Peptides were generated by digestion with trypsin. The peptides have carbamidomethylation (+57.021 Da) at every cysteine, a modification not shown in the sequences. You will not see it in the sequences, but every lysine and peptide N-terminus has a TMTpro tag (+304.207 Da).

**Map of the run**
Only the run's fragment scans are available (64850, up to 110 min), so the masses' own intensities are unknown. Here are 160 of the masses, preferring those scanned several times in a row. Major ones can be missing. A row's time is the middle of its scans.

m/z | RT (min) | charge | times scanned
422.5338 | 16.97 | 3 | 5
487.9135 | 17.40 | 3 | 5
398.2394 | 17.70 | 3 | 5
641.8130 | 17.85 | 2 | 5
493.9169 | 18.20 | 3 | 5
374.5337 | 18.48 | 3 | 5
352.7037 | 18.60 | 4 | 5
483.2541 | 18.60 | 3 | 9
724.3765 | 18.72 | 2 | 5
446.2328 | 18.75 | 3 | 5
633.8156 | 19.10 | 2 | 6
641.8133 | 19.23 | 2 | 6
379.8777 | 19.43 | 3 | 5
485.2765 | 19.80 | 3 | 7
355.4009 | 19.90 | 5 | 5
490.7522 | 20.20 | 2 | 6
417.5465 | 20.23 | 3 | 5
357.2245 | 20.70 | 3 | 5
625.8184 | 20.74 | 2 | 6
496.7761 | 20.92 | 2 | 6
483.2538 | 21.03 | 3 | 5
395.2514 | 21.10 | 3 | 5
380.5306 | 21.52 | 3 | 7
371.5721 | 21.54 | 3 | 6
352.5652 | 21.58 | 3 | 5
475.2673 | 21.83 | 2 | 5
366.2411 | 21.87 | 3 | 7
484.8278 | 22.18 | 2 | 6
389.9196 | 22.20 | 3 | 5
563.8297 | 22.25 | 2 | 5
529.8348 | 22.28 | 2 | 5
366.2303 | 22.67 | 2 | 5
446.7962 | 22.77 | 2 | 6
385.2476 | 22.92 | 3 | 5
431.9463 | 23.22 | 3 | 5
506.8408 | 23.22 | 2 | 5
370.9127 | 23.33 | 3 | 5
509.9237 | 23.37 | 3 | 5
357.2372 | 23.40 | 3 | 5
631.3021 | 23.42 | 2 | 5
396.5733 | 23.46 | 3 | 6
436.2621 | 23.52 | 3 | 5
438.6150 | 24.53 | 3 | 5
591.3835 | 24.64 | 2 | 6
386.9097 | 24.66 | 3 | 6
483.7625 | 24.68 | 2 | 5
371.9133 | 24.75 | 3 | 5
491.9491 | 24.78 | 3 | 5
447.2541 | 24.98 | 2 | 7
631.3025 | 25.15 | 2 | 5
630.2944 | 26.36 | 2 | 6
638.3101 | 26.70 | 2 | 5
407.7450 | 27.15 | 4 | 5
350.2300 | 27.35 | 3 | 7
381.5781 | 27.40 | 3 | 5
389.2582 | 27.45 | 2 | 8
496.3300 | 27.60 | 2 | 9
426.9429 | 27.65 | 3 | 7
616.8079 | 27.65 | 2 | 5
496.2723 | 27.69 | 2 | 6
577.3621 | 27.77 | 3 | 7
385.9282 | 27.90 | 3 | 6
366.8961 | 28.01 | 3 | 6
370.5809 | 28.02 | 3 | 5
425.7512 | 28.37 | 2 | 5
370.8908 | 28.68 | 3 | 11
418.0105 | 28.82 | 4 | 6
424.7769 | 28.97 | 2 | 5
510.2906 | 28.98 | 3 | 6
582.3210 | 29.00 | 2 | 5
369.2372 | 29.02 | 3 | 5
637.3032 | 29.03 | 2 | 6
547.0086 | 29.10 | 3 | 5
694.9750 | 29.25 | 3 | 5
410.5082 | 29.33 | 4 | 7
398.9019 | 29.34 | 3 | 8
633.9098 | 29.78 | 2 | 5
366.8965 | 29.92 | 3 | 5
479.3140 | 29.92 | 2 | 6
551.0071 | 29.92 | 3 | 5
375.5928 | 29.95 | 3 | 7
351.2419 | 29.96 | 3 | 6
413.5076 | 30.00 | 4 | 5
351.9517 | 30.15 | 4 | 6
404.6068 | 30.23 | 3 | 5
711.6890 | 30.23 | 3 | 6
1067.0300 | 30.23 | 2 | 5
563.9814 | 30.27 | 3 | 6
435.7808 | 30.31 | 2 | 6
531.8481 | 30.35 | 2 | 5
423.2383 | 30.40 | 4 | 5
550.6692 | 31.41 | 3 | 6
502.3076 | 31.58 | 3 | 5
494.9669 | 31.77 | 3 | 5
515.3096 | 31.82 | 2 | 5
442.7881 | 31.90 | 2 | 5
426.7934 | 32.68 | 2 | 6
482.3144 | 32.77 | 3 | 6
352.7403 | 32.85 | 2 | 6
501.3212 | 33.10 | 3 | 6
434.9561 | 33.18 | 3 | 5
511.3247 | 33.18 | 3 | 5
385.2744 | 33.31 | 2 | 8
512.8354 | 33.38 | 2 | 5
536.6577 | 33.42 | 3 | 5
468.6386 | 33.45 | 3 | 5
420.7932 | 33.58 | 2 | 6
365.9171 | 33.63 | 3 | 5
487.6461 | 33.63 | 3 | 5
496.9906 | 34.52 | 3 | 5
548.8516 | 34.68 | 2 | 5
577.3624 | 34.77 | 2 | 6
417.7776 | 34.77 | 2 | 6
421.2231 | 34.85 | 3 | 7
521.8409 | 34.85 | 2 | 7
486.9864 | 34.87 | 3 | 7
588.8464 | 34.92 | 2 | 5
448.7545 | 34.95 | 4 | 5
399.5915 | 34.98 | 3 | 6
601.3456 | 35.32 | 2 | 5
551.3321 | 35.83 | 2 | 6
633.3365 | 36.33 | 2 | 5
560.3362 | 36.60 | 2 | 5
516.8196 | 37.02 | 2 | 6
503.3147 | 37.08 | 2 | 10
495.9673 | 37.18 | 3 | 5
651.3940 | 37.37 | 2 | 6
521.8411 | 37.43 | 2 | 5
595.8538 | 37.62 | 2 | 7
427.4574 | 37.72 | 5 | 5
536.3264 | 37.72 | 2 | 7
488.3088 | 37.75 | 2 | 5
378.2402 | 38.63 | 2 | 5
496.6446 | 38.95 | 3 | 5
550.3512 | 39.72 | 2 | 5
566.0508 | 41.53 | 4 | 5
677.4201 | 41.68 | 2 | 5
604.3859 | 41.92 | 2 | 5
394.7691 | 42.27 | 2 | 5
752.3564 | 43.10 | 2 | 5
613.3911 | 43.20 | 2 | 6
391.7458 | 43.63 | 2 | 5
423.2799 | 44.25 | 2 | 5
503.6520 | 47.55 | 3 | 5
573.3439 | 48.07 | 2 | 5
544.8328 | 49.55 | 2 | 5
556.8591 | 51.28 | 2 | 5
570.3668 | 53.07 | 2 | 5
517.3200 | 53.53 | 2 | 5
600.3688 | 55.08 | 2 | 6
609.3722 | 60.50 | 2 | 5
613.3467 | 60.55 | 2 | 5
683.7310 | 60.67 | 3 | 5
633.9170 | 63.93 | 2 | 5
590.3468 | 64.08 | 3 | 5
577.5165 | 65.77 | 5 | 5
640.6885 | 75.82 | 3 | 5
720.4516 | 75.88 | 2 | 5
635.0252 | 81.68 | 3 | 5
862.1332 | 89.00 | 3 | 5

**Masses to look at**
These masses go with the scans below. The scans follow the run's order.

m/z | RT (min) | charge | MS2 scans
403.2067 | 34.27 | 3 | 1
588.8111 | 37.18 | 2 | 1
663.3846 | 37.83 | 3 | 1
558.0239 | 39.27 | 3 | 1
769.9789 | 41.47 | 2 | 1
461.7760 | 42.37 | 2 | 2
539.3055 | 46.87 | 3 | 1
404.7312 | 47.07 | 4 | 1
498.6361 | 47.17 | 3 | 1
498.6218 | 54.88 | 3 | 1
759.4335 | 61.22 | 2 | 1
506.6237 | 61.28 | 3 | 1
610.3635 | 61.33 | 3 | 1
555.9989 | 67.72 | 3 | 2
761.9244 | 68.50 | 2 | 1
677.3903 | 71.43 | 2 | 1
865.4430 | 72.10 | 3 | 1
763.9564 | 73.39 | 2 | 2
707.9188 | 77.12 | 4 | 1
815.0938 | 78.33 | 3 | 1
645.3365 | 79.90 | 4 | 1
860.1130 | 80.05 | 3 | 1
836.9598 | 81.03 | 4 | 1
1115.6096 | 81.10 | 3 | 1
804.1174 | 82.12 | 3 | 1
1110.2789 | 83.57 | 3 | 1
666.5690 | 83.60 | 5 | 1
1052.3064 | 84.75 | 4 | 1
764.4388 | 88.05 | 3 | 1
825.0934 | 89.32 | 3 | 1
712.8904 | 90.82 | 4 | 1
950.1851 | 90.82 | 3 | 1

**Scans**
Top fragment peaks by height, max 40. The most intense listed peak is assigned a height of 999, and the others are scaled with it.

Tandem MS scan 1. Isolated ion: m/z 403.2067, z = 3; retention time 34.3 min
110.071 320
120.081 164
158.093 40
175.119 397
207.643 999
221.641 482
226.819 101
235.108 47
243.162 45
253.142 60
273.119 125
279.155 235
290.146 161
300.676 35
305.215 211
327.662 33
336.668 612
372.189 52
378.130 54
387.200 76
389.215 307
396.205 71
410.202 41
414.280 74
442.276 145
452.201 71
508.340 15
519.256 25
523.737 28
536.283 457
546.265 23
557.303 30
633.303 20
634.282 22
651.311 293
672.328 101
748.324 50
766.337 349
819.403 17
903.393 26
Interpreted peaks: 336.668: b3^2 | 221.641: b1^2 | 536.283: y4 | 175.119: y1 | 766.337: y6 | 110.071: immonium H | 389.215: y3 | 651.311: y5 | 279.155: b2^2 | 305.215: intact tag | 120.081: immonium F | 290.146: y2 | 442.276: b1 | 273.119: y2-NH3 | 672.328: b3 | 414.280: a1 | 378.130: DDF internal | 372.189: y3-NH3 | 748.324: y6-H2O | 410.202: b4^2 | 158.093: y1-NH3 | 327.662: b3-H2O^2 | 557.303: b2 | 519.256: y4-NH3 | 634.282: y5-NH3 | 633.303: y5-H2O | 819.403: b4
Suggested sequence: HDDFVDR
Reliability: almost certain, 99%

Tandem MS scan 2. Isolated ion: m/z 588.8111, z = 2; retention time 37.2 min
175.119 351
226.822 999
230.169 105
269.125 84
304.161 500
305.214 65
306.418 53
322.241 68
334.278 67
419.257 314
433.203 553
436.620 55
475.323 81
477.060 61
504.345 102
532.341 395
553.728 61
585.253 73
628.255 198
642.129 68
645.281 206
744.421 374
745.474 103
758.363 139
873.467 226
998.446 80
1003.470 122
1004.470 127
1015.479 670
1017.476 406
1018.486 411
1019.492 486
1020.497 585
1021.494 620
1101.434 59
Interpreted peaks: 433.203: y3 | 304.161: y2 | 532.341: b2 | 744.421: b4 | 175.119: y1 | 419.257: b1 | 873.467: b5 | 645.281: y5 | 628.255: y5-NH3 | 758.363: y6 | 504.345: a2 | 305.214: intact tag
Suggested sequence: NLPDEER
Reliability: almost certain, 99%

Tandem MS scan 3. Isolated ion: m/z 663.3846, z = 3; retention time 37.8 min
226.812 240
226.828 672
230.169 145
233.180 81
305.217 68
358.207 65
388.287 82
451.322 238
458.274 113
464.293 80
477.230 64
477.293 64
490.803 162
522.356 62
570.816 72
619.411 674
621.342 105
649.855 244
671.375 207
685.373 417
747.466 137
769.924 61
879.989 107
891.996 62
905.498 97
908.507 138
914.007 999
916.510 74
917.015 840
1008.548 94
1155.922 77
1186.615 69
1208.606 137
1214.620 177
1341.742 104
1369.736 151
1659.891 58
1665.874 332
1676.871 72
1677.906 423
Interpreted peaks: 619.411: y3 | 685.373: b7^2 | 649.855: b6^2 | 451.322: y1 | 490.803: b3^2 | 1369.736: b7 | 747.466: y5 | 621.342: b5^2 | 1341.742: a7 | 1008.548: y7 | 570.816: b4^2 | 305.217: intact tag | 522.356: y2
Suggested sequence: NKECTGAPAK
Reliability: almost certain, 99%

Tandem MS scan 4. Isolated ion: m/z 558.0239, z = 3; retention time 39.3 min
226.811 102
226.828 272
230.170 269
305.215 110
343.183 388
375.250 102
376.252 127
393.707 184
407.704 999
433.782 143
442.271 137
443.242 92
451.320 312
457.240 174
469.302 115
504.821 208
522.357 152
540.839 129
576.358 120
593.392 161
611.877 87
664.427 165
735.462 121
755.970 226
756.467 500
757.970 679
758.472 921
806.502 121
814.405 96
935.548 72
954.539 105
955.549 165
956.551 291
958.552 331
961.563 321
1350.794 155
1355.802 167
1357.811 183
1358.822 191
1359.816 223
Interpreted peaks: 451.320: y1 | 504.821: b4^2 | 664.427: y4 | 593.392: y3 | 522.357: y2 | 433.782: b2^2 | 735.462: y5 | 806.502: y6 | 469.302: b3^2 | 305.215: intact tag | 935.548: y7
Suggested sequence: KEAAAAAK
Reliability: almost certain, 99%

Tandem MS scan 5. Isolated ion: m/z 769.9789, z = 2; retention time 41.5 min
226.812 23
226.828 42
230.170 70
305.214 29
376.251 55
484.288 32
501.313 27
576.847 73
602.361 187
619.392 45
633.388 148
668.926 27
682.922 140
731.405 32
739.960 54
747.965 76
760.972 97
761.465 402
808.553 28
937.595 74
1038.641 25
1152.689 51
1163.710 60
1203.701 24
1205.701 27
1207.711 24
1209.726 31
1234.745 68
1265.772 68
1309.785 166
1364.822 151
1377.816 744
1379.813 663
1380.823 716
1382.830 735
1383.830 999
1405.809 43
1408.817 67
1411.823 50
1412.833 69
Interpreted peaks: 761.465: precursor-NH3^2 | 602.361: y5 | 633.388: b6^2 | 682.922: b7^2 | 760.972: precursor-H2O^2 | 937.595: b3 | 576.847: b5^2 | 1265.772: b6 | 1163.710: y7 | 376.251: b1 | 1152.689: b5 | 484.288: y4-NH3 | 731.405: y6 | 305.214: intact tag | 808.553: b2 | 501.313: y4 | 1038.641: b4
Suggested sequence: AKETNLVR
Reliability: almost certain, 99%

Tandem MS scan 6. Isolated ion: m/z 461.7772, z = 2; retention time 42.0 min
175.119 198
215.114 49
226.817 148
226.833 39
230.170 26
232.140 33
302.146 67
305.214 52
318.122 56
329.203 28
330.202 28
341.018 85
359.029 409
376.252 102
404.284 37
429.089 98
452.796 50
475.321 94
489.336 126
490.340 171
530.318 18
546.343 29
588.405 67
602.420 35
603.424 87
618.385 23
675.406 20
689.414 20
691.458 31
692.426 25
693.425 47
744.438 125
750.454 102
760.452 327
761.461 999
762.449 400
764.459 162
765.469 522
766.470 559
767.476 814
Interpreted peaks: none
Suggested sequence: no reliable match

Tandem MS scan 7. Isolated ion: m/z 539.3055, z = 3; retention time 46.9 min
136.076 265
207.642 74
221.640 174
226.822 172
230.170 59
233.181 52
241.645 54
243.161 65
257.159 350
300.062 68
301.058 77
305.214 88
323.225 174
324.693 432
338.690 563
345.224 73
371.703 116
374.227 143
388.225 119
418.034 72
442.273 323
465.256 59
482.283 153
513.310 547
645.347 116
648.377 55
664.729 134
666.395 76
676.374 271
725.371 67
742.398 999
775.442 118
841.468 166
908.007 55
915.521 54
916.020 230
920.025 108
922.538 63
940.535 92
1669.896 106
Interpreted peaks: 742.398: y6 | 338.690: b3^2 | 513.310: b2 | 257.159: b2^2 | 442.273: b1 | 676.374: b3 | 136.076: immonium Y | 221.640: b1^2 | 841.468: y7 | 482.283: y4 | 388.225: b4^2 | 775.442: b4 | 645.347: y5 | 371.703: y6^2 | 940.535: y8 | 305.214: intact tag | 345.224: y3 | 725.371: y6-NH3 | 465.256: y4-NH3 | 648.377: a3 | 241.645: y4^2
Suggested sequence: HAYVVPYHGLR
Reliability: almost certain, 99%

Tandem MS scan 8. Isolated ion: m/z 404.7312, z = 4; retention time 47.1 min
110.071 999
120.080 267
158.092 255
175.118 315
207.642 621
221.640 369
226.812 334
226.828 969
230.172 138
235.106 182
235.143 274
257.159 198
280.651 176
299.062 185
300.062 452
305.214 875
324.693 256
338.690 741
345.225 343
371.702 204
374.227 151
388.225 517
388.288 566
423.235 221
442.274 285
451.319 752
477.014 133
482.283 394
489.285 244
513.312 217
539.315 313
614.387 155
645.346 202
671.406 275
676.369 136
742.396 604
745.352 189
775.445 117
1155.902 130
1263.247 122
The same neutral mass as scan 7, in a different charge state and at about the same time. Recurring here: that scan's b3^2, b4, b4^2, y3, y4, y5, y6 and y6^2.
Interpreted peaks: 110.071: immonium H | 305.214: intact tag | 338.690: b3^2 | 742.396: y6 | 388.225: b4^2 | 482.283: y4 | 221.640: b1^2 | 345.225: y3 | 175.118: y1 | 442.274: b1 | 158.092: y1-NH3 | 513.312: b2 | 371.702: y6^2 | 645.346: y5 | 257.159: b2^2 | 235.106: AY internal | 676.369: b3 | 775.445: b4
Suggested sequence: HAYVVPYHGLR
Reliability: almost certain, 99%

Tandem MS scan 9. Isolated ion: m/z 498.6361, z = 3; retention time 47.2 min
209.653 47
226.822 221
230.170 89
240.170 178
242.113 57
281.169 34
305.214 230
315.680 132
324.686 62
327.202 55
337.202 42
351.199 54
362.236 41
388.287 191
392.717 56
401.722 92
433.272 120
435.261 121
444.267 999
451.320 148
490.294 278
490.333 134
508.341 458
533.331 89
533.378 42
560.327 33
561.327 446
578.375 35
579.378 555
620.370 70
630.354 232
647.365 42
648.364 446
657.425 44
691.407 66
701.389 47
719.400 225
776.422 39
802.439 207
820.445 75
Interpreted peaks: 579.378: y3 | 508.341: y2 | 561.327: b4 | 648.364: b5 | 490.294: b3 | 630.354: b5-H2O | 305.214: intact tag | 719.400: b6 | 802.439: b7 | 451.320: y1 | 490.333: y2-H2O | 433.272: b2 | 620.370: a5 | 691.407: a6 | 242.113: SAT(-18.01) internal | 701.389: b6-H2O | 362.236: b1
Suggested sequence: GAGASAT(-18.01)LAGK
Reliability: highly likely, 85%

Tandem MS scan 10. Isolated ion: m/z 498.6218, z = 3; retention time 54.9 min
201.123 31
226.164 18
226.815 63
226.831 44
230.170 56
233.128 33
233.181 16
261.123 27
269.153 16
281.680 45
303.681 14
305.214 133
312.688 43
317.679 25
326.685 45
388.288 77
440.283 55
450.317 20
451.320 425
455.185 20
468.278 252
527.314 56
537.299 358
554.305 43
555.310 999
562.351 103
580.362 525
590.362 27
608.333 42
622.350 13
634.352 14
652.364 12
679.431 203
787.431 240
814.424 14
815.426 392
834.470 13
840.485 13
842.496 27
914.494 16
Interpreted peaks: 555.310: b2 | 580.362: y2 | 451.320: y1 | 815.426: b4 | 537.299: b2-H2O | 468.278: b1 | 787.431: a4 | 679.431: y3 | 305.214: intact tag | 562.351: y2-H2O | 527.314: a2 | 440.283: a1 | 281.680: y2-H2O^2 | 233.128: PY-CO internal | 842.496: y4 | 261.123: PY internal | 226.164: y1^2 | 914.494: b5 | 634.352: b3-H2O | 652.364: b3
Suggested sequence: YSPYVEK
Reliability: almost certain, 99%

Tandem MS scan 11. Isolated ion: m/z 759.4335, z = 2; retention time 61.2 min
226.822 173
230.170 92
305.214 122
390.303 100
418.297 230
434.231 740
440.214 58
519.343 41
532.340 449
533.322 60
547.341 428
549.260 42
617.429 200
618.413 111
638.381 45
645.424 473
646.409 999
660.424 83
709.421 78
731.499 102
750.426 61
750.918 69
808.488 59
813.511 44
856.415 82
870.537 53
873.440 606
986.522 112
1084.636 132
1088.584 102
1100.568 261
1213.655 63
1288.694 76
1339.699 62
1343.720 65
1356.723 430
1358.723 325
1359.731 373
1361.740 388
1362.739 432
Interpreted peaks: 434.231: y4 | 873.440: y9 | 645.424: b3 | 532.340: b2 | 1100.568: y11 | 418.297: b1 | 617.429: a3 | 1084.636: b8 | 305.214: intact tag | 986.522: y10 | 390.303: a1 | 856.415: y9-NH3 | 750.918: precursor-NH3^2 | 750.426: precursor-H2O^2 | 440.214: PAGVD internal | 870.537: b6 | 813.511: b5 | 549.260: y5
Suggested sequence: LNIPAGVDTGTR
Reliability: almost certain, 99%

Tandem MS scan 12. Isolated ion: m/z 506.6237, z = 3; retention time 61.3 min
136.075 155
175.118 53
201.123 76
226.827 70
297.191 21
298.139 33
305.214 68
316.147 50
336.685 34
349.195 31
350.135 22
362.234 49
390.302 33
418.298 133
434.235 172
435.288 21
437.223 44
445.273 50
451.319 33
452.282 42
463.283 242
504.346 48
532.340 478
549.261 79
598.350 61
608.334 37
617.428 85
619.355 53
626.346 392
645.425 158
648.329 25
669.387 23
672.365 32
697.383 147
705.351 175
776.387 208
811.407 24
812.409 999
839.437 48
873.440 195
The same neutral mass as scan 11, at another charge and at about the same time. The peaks in common include that scan's b1, b2, b3, y4, y5 and y9.
Interpreted peaks: 532.340: b2 | 776.387: y8 | 873.440: y9 | 705.351: y7 | 434.235: y4 | 645.425: b3 | 418.298: b1 | 617.428: a3 | 549.261: y5 | 305.214: intact tag | 175.118: y1 | 316.147: VDT internal | 504.346: a2 | 437.223: y9^2 | 390.302: a1 | 298.139: VDT-H2O internal | 648.329: y6
Suggested sequence: LNIPAGVDTGTR
Reliability: almost certain, 99%

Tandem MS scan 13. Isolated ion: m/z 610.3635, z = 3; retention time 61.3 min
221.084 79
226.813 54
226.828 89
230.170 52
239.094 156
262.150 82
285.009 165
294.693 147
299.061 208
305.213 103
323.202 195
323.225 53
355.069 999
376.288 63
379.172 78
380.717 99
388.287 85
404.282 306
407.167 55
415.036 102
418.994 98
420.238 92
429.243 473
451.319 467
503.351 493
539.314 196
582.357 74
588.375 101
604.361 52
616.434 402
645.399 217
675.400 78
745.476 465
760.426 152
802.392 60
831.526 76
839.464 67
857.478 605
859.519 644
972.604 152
Interpreted peaks: 859.519: b5 | 857.478: y5 | 503.351: b2 | 429.243: y5^2 | 451.319: y1 | 745.476: b4 | 616.434: b3 | 404.282: b1 | 645.399: y3 | 323.202: y3^2 | 972.604: b6 | 760.426: y4 | 294.693: y2^2 | 305.213: intact tag | 588.375: y2 | 380.717: y4^2 | 420.238: y5-H2O^2 | 831.526: a5 | 839.464: y5-H2O | 376.288: a1 | 407.167: PDGH internal | 604.361: precursor-H2O^3
Suggested sequence: VVIENLPDGHK
Reliability: almost certain, 99%

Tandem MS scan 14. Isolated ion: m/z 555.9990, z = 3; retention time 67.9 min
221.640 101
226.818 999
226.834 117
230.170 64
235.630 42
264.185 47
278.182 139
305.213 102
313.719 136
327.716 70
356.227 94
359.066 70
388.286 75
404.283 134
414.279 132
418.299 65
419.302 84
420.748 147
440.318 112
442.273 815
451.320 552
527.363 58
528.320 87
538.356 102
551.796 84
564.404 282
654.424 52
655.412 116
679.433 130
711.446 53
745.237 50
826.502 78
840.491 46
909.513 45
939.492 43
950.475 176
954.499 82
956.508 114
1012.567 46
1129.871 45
Interpreted peaks: 442.273: b1 | 451.320: y1 | 564.404: y2 | 420.748: b5^2 | 278.182: b2^2 | 414.279: a1 | 679.433: y3 | 305.213: intact tag | 221.640: b1^2 | 356.227: b4^2 | 551.796: b7^2 | 826.502: y4 | 327.716: b3^2 | 527.363: a2 | 711.446: b4 | 654.424: b3 | 1012.567: y6 | 840.491: b5
Suggested sequence: HLVGEFDLK
Reliability: almost certain, 99%

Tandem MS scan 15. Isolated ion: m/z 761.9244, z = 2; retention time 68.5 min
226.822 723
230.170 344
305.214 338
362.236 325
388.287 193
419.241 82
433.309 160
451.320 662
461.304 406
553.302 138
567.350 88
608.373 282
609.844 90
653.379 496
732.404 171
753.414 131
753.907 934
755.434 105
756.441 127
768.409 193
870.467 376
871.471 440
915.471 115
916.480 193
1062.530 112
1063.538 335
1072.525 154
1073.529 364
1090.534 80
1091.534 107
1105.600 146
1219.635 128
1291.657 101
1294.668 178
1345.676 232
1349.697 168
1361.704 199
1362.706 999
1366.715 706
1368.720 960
Interpreted peaks: 451.320: y1 | 653.379: y3 | 461.304: b2 | 870.467: b5 | 305.214: intact tag | 362.236: b1 | 608.373: b3 | 768.409: y4 | 433.309: a2 | 1072.525: b7 | 753.414: precursor-NH3^2 | 915.471: y5 | 755.434: b4
Suggested sequence: GVFFDSDK
Reliability: almost certain, 99%

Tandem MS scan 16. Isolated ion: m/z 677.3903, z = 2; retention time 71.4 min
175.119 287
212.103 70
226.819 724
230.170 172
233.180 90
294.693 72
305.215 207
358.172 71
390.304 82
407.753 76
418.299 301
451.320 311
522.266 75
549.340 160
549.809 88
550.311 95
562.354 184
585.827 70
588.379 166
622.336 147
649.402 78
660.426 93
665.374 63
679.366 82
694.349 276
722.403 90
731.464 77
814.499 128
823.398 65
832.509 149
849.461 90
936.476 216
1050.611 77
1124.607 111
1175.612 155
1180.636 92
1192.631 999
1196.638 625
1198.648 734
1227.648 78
Interpreted peaks: 418.299: b1 | 175.119: y1 | 694.349: y6 | 936.476: y8 | 305.215: intact tag | 832.509: b5 | 814.499: b5-H2O | 660.426: b3 | 390.304: a1 | 1050.611: b7 | 731.464: b4 | 522.266: y4 | 358.172: y3-NH3 | 823.398: y7
Suggested sequence: LIEATFAER
Reliability: almost certain, 99%

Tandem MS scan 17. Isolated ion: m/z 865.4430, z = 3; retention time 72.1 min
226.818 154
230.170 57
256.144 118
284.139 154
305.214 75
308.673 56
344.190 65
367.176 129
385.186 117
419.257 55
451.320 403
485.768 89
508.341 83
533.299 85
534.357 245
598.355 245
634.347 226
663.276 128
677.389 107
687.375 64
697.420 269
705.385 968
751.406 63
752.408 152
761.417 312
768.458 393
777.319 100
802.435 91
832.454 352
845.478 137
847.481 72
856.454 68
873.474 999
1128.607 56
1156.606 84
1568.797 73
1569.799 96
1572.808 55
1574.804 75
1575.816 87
Interpreted peaks: 873.474: b6 | 705.385: b4 | 451.320: y1 | 768.458: y4-CH4SO | 832.454: y4 | 761.417: y3 | 697.420: y3-CH4SO | 598.355: y2 | 534.357: y2-CH4SO | 634.347: b3 | 284.139: PW internal | 845.478: a6 | 367.176: PWT-H2O internal | 663.276: PWTYD internal | 256.144: PW-CO internal | 385.186: PWT internal | 677.389: a4 | 777.319: PWTYDN internal | 802.435: b5 | 533.299: b2 | 1156.606: b8 | 305.214: intact tag | 856.454: b6-NH3 | 687.375: b4-H2O | 1128.607: a8 | 419.257: b1
Suggested sequence: NNTAPAPWTYDNIAYM(+15.99)K
Reliability: almost certain, 99%

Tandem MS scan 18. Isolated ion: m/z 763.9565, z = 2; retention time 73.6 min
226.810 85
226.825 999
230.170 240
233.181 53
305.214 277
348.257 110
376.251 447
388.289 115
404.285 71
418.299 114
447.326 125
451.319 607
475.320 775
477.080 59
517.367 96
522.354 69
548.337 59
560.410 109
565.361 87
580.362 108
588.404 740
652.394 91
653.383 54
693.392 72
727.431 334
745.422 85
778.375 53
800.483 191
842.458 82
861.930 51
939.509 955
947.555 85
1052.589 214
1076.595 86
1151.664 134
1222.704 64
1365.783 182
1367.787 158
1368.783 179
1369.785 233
Interpreted peaks: 939.509: y5 | 475.320: b2 | 588.404: b3 | 451.319: y1 | 376.251: b1 | 727.431: y3 | 305.214: intact tag | 1052.589: y6 | 800.483: b5 | 1151.664: y7 | 447.326: a2 | 348.257: a1 | 560.410: a3 | 580.362: y2 | 1076.595: b7 | 947.555: b6 | 842.458: y4
Suggested sequence: AVLPDFEK
Reliability: almost certain, 99%

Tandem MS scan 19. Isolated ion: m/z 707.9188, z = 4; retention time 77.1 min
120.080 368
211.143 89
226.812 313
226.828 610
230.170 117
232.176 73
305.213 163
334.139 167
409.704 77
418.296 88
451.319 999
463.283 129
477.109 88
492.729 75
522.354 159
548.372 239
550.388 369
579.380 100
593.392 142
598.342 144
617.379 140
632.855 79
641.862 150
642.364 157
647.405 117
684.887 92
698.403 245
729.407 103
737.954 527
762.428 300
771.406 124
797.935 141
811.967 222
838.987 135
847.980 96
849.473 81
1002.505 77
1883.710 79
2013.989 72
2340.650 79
Interpreted peaks: 451.319: y1 | 550.388: y2 | 762.428: b8^2 | 698.403: b7^2 | 811.967: b9^2 | 305.213: intact tag | 642.364: b6^2+i | 641.862: b6^2 | 598.342: b5^2 | 632.855: b6-H2O^2
Suggested sequence: VDEDKSIQVISSANALVK
Reliability: highly likely, 90%

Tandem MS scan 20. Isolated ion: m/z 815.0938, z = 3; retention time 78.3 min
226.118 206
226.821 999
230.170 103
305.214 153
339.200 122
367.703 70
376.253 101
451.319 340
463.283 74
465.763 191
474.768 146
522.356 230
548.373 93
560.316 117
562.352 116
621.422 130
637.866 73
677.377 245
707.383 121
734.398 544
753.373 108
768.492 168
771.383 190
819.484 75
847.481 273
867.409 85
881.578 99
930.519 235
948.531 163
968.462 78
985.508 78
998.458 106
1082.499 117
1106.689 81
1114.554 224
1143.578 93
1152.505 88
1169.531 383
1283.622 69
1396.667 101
Interpreted peaks: 734.398: b5 | 1169.531: y10 | 847.481: b6 | 677.377: b4 | 930.519: b7-H2O | 948.531: b7 | 305.214: intact tag | 707.383: y6 | 560.316: y5 | 1082.499: y9 | 562.352: b3 | 376.253: b1 | 1396.667: y12 | 1152.505: y10-NH3 | 867.409: y7 | 968.462: y8 | 819.484: a6 | 463.283: b2
Suggested sequence: ASVDGITVNISNTCFGTNLR
Reliability: almost certain, 99%
Looks chimeric with: TSYDITEPQPQLFVAK [z=3] - 451.319: y1 | 522.356: y2 | 621.422: y3 | 768.492: y4 | 771.383: b4 | 881.578: y5 | 985.508: b6 | 1106.689: y7 | 1114.554: b7

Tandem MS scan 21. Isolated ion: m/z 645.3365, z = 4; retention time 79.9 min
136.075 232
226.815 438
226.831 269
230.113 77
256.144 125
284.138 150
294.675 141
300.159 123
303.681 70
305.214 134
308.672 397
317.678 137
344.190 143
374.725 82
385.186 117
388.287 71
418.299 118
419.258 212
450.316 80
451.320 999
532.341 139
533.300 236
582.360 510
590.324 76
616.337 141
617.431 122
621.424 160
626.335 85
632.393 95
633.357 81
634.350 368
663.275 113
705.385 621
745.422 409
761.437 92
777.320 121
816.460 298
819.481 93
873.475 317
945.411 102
Compared with scan 17, this peptide measures about 15.99 Da lighter. The peaks in common include scan 17's b1, b2, b3, b4, b6 and y1. Shifted by that mass: that scan's y2 to 582.360, y3 to 745.422, y4 to 816.460.
Interpreted peaks: 451.320: y1 | 705.385: b4 | 582.360: y2 | 745.422: y3 | 634.350: b3 | 873.475: b6 | 816.460: y4 | 533.300: b2 | 136.075: immonium Y | 419.258: b1 | 284.138: PW internal | 616.337: b3-H2O | 305.214: intact tag | 256.144: PW-CO internal | 777.320: PWTYDN internal | 385.186: PWT internal | 663.275: PWTYD internal
Suggested sequence: NNTAPAPWTYDNIAYMK
Reliability: almost certain, 99%

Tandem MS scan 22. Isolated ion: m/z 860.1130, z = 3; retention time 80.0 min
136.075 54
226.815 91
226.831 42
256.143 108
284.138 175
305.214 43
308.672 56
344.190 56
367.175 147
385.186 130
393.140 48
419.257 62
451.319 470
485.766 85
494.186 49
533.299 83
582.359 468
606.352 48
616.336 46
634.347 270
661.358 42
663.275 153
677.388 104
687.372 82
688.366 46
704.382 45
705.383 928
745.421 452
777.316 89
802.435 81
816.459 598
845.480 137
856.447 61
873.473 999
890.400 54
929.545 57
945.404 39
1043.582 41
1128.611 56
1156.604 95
Same neutral mass as scan 21, in a different charge state and at about the same time. The peaks in common include that scan's b2, b3, b4, b6, y1, y2, y3 and y4.
Interpreted peaks: 873.473: b6 | 705.383: b4 | 816.459: y4 | 451.319: y1 | 582.359: y2 | 745.421: y3 | 634.347: b3 | 284.138: PW internal | 663.275: PWTYD internal | 367.175: PWT-H2O internal | 845.480: a6 | 385.186: PWT internal | 256.143: PW-CO internal | 677.388: a4 | 1156.604: b8 | 777.316: PWTYDN internal | 533.299: b2 | 687.372: b4-H2O | 802.435: b5 | 419.257: b1 | 856.447: b6-NH3 | 929.545: y5 | 1128.611: a8 | 136.075: immonium Y | 494.186: TYDN internal | 606.352: a3 | 393.140: YDN internal | 616.336: b3-H2O | 305.214: intact tag | 1043.582: y6
Suggested sequence: NNTAPAPWTYDNIAYMK
Reliability: almost certain, 99%

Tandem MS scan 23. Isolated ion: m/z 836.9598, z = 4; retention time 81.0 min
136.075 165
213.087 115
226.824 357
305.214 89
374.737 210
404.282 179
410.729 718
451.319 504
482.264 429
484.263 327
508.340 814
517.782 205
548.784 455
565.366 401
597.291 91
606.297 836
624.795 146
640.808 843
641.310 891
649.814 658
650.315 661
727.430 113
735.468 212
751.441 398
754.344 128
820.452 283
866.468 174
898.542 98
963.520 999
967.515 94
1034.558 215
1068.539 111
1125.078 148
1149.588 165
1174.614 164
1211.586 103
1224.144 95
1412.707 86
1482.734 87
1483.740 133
Interpreted peaks: 508.340: y2 | 451.319: y1 | 1034.558: b6 | 735.468: y5 | 136.075: immonium Y | 1149.588: b7 | 1174.614: b18^2 | 1125.078: b17^2 | 1068.539: b16^2 | 1224.144: b19^2 | 305.214: intact tag
Suggested sequence: M(+15.99)IQNNLDPVIAEHPENLVVYGGIGK
Reliability: highly likely, 90%

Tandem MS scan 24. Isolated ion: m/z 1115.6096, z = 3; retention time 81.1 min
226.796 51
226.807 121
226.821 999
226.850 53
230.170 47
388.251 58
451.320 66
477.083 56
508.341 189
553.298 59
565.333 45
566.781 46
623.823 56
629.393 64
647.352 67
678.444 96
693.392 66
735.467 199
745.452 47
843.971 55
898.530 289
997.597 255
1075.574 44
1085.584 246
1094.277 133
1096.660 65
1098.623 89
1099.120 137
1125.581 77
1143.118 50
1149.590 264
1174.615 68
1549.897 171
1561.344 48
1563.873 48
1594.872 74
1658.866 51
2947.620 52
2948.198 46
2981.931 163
Same neutral mass as scan 23, at another charge and at about the same time. Shared peaks include scan 23's b7, b18^2, y1, y2 and y5.
Interpreted peaks: 898.530: y6 | 1149.590: b7 | 997.597: y7 | 1085.584: b7-CH4SO | 735.467: y5 | 508.341: y2 | 1549.897: y12 | 1099.120: y18^2+i | 1094.277: precursor-CH4SO^3 | 678.444: y4 | 1098.623: y18^2 | 1594.872: b12-CH4SO | 1174.615: b18^2 | 647.352: PVIAEH internal | 451.320: y1 | 693.392: b3 | 1096.660: y8 | 629.393: b3-CH4SO | 553.298: PENLV internal | 843.971: y13^2 | 1658.866: b12 | 565.333: b2
Suggested sequence: M(+15.99)IQNNLDPVIAEHPENLVVYGGIGK
Reliability: almost certain, 99%

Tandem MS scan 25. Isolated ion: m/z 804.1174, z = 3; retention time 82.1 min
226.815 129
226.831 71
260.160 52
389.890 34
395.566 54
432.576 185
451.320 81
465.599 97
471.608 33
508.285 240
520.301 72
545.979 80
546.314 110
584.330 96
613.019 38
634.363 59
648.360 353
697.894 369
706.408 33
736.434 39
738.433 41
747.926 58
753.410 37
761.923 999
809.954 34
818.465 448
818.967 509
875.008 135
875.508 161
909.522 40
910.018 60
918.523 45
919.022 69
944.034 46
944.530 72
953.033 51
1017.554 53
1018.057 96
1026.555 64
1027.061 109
Interpreted peaks: 761.923: b10^2 | 818.967: b11^2+i | 818.465: b11^2 | 697.894: b9^2 | 648.360: b8^2 | 875.508: b12^2+i | 875.008: b12^2 | 1027.061: b15^2+i | 584.330: b7^2 | 1018.057: b15-NH3^2 | 520.301: b6^2 | 919.022: b13^2+i | 1026.555: b15^2 | 910.018: b13-NH3^2 | 1017.554: b15-H2O^2 | 260.160: y3 | 953.033: b14-H2O^2 | 918.523: b13^2 | 909.522: b13-H2O^2 | 753.410: b10-NH3^2 | 809.954: b11-NH3^2
Suggested sequence: RAHELQQQVQILSSEVLGA
Reliability: almost certain, 99%

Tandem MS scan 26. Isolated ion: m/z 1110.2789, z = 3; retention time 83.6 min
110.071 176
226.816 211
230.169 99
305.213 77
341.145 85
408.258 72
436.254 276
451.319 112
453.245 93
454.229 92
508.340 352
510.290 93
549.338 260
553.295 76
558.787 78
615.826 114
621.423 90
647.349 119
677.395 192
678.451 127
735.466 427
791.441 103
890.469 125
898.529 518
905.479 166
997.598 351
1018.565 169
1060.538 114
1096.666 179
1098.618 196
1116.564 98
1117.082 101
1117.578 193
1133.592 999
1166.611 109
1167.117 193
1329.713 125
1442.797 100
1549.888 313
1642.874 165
Against scan 24, the neutral mass is about 15.99 Da lighter. The peaks in common include scan 24's y2, y4, y5, y6, y7, y8, y12 and y18^2. Moved by the same mass, divided by the ion's charge: that scan's b2 to 549.338, b3 to 677.395, b7 to 1133.592, b12 to 1642.874, b18^2 to 1166.611.
Interpreted peaks: 1133.592: b7 | 898.529: y6 | 735.466: y5 | 508.340: y2 | 997.598: y7 | 1549.888: y12 | 436.254: b1 | 549.338: b2 | 1098.618: y18^2 | 1117.578: b17^2+i | 1167.117: b18^2+i | 677.395: b3 | 1096.666: y8 | 110.071: immonium H | 1018.565: b6 | 905.479: b5 | 1642.874: b12 | 678.451: y4 | 1329.713: b9 | 890.469: b13^2 | 647.349: PVIAEH internal | 1060.538: b16^2 | 451.319: y1 | 1166.611: b18^2 | 791.441: b4 | 1117.082: b17^2 | 1442.797: b10 | 1116.564: b7-NH3 | 510.290: PVIAE internal | 454.229: PENL internal | 621.423: y3 | 341.145: PEN internal | 305.213: intact tag | 553.295: PENLV internal | 408.258: a1
Suggested sequence: MIQNNLDPVIAEHPENLVVYGGIGK
Reliability: almost certain, 99%

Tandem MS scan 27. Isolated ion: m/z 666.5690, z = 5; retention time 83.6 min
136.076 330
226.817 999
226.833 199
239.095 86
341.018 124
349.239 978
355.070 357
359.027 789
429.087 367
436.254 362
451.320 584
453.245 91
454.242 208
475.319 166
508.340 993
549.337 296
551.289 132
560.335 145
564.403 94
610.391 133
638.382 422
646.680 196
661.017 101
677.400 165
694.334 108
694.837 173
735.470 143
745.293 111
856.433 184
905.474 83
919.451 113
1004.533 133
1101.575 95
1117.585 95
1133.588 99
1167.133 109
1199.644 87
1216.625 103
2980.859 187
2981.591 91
Same neutral mass as scan 26, in a different charge state and at about the same time. Shared peaks include scan 26's b1, b2, b3, b5, b7, y1, y2 and y5.
Interpreted peaks: 508.340: y2 | 451.320: y1 | 436.254: b1 | 136.076: immonium Y | 549.337: b2 | 677.400: b3 | 735.470: y5 | 1133.588: b7 | 905.474: b5
Suggested sequence: MIQNNLDPVIAEHPENLVVYGGIGK
Reliability: highly likely, 90%

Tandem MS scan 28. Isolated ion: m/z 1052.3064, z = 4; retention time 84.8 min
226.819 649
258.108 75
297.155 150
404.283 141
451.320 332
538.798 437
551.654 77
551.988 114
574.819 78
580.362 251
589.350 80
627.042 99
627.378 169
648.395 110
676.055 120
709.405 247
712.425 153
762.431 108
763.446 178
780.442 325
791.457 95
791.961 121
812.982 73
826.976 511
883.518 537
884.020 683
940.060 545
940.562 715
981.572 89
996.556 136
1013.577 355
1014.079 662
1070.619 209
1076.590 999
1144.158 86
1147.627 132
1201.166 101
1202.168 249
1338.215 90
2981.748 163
Interpreted peaks: 1076.590: y7 | 940.562: b13^2+i | 884.020: b12^2+i | 1014.079: b14^2+i | 940.060: b13^2 | 883.518: b12^2 | 826.976: b11^2 | 538.798: y7^2 | 1013.577: b14^2 | 451.320: y1 | 780.442: y4 | 580.362: y2 | 709.405: y3 | 712.425: b8^2 | 297.155: PAQ internal | 404.283: b1 | 1147.627: y8 | 791.961: b10^2+i | 648.395: b7^2 | 762.431: b5 | 1201.166: b17^2 | 791.457: b10^2 | 258.108: AAD internal
Suggested sequence: VSVGDKTQTGALIM(+15.99)IFDSADGAADAAPAQAEEK
Reliability: almost certain, 99%

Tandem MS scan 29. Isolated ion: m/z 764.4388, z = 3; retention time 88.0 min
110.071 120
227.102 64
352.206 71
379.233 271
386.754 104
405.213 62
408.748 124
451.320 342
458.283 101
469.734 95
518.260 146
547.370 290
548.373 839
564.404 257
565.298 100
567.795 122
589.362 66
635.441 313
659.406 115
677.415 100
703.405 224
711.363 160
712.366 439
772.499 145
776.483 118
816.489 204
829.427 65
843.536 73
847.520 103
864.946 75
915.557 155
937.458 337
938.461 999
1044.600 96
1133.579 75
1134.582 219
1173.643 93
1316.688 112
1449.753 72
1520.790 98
Interpreted peaks: none
Suggested sequence: unknown
A peptide near this m/z would explain some peaks: MEFPEPVISIAVEPK [z=3] - 451.320: y1 | 548.373: y2 | 565.298: b2 | 677.415: y3 | 712.366: b3 | 776.483: y4 | 847.520: y5 | 938.461: b5 | 1134.582: b7

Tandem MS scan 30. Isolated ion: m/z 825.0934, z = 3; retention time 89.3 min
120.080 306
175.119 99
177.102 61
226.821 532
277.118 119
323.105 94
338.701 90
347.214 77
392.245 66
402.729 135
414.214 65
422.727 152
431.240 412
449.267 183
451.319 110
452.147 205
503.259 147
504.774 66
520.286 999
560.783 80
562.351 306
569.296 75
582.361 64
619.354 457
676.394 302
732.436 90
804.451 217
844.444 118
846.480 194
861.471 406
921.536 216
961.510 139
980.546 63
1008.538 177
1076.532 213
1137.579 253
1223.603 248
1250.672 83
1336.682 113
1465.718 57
Interpreted peaks: 520.286: y4 | 619.354: y5 | 861.471: b6 | 120.080: immonium F | 562.351: b3 | 676.394: b4 | 1137.579: b8 | 1223.603: y10 | 804.451: b5 | 1076.532: y9 | 846.480: y7 | 449.267: b2 | 1008.538: b7 | 503.259: y4-NH3 | 961.510: y8 | 277.118: FE internal | 844.444: b6-NH3 | 1336.682: y11 | 175.119: y1 | 732.436: y6 | 1250.672: b9 | 392.245: b1 | 980.546: a7 | 1465.718: y12
Suggested sequence: SGLNQGFELFDDNIVPTFR
Reliability: almost certain, 99%

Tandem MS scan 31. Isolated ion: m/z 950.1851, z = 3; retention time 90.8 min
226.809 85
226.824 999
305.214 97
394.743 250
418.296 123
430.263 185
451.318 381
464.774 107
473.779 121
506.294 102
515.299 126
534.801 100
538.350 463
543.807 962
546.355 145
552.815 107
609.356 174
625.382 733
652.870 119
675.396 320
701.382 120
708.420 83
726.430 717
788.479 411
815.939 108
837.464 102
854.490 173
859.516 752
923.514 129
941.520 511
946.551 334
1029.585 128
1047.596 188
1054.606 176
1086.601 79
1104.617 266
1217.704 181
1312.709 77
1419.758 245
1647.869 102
Interpreted peaks: 859.516: b5 | 625.382: y3 | 726.430: y4 | 941.520: y6 | 538.350: y2 | 788.479: b4 | 451.318: y1 | 946.551: b6 | 675.396: b3 | 1104.617: b8 | 1419.758: b11 | 1047.596: b7 | 1217.704: b9 | 1054.606: y7 | 854.490: y5 | 546.355: b2 | 923.514: y6-H2O | 1029.585: b7-H2O | 418.296: b1 | 1647.869: b13 | 837.464: y5-NH3 | 305.214: intact tag | 708.420: y4-H2O | 1086.601: b8-H2O | 1312.709: y9-H2O
Suggested sequence: LQELASTGLSDVEFLSQTSSK
Reliability: almost certain, 99%

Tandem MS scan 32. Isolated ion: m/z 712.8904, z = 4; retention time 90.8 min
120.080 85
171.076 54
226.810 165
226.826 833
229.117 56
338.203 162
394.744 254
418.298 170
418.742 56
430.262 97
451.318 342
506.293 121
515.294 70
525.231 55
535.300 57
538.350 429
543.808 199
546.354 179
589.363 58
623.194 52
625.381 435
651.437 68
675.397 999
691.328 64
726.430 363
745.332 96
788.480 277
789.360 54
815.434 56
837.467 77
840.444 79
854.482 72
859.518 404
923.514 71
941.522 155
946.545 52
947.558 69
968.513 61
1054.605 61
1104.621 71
Same neutral mass as scan 31, at another charge and at about the same time. Shared peaks include that scan's b8, y1, y2, y3, y4, y5, y6 and y7.
Interpreted peaks: 675.397: b3 | 625.381: y3 | 538.350: y2 | 859.518: b5 | 726.430: y4 | 451.318: y1 | 788.480: b4 | 546.354: b2 | 418.298: b1 | 941.522: y6 | 120.080: immonium F | 837.467: y5-NH3 | 854.482: y5 | 923.514: y6-H2O | 1104.621: b8 | 1054.605: y7 | 229.117: VE internal | 418.742: y5-H2O^2 | 946.545: b6
Suggested sequence: LQELASTGLSDVEFLSQTSSK
Reliability: almost certain, 99%

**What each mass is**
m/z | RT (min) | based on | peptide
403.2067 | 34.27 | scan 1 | HDDFVDR
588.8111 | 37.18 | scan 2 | NLPDEER
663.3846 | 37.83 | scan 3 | NKECTGAPAK
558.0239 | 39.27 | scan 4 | KEAAAAAK
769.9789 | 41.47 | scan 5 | AKETNLVR
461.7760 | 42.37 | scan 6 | unlabelled
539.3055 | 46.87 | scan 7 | HAYVVPYHGLR
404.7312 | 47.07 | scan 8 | HAYVVPYHGLR
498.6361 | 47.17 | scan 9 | GAGASAT(-18.01)LAGK
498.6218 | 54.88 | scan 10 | YSPYVEK
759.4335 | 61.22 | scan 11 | LNIPAGVDTGTR
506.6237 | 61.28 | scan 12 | LNIPAGVDTGTR
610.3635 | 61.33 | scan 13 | VVIENLPDGHK
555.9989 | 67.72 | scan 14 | HLVGEFDLK
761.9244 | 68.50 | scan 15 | GVFFDSDK
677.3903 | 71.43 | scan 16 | LIEATFAER
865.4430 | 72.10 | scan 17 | NNTAPAPWTYDNIAYM(+15.99)K
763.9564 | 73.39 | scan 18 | AVLPDFEK
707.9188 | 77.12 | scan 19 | VDEDKSIQVISSANALVK
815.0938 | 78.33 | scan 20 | ASVDGITVNISNTCFGTNLR
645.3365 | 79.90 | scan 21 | NNTAPAPWTYDNIAYMK
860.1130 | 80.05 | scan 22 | NNTAPAPWTYDNIAYMK
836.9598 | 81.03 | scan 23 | M(+15.99)IQNNLDPVIAEHPENLVVYGGIGK
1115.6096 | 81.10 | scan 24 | M(+15.99)IQNNLDPVIAEHPENLVVYGGIGK
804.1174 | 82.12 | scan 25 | RAHELQQQVQILSSEVLGA
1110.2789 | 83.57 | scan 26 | MIQNNLDPVIAEHPENLVVYGGIGK
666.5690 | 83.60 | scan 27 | MIQNNLDPVIAEHPENLVVYGGIGK
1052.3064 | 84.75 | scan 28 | VSVGDKTQTGALIM(+15.99)IFDSADGAADAAPAQAEEK
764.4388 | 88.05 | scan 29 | unlabelled
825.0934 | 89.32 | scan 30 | SGLNQGFELFDDNIVPTFR
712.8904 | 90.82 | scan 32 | LQELASTGLSDVEFLSQTSSK
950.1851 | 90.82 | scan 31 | LQELASTGLSDVEFLSQTSSK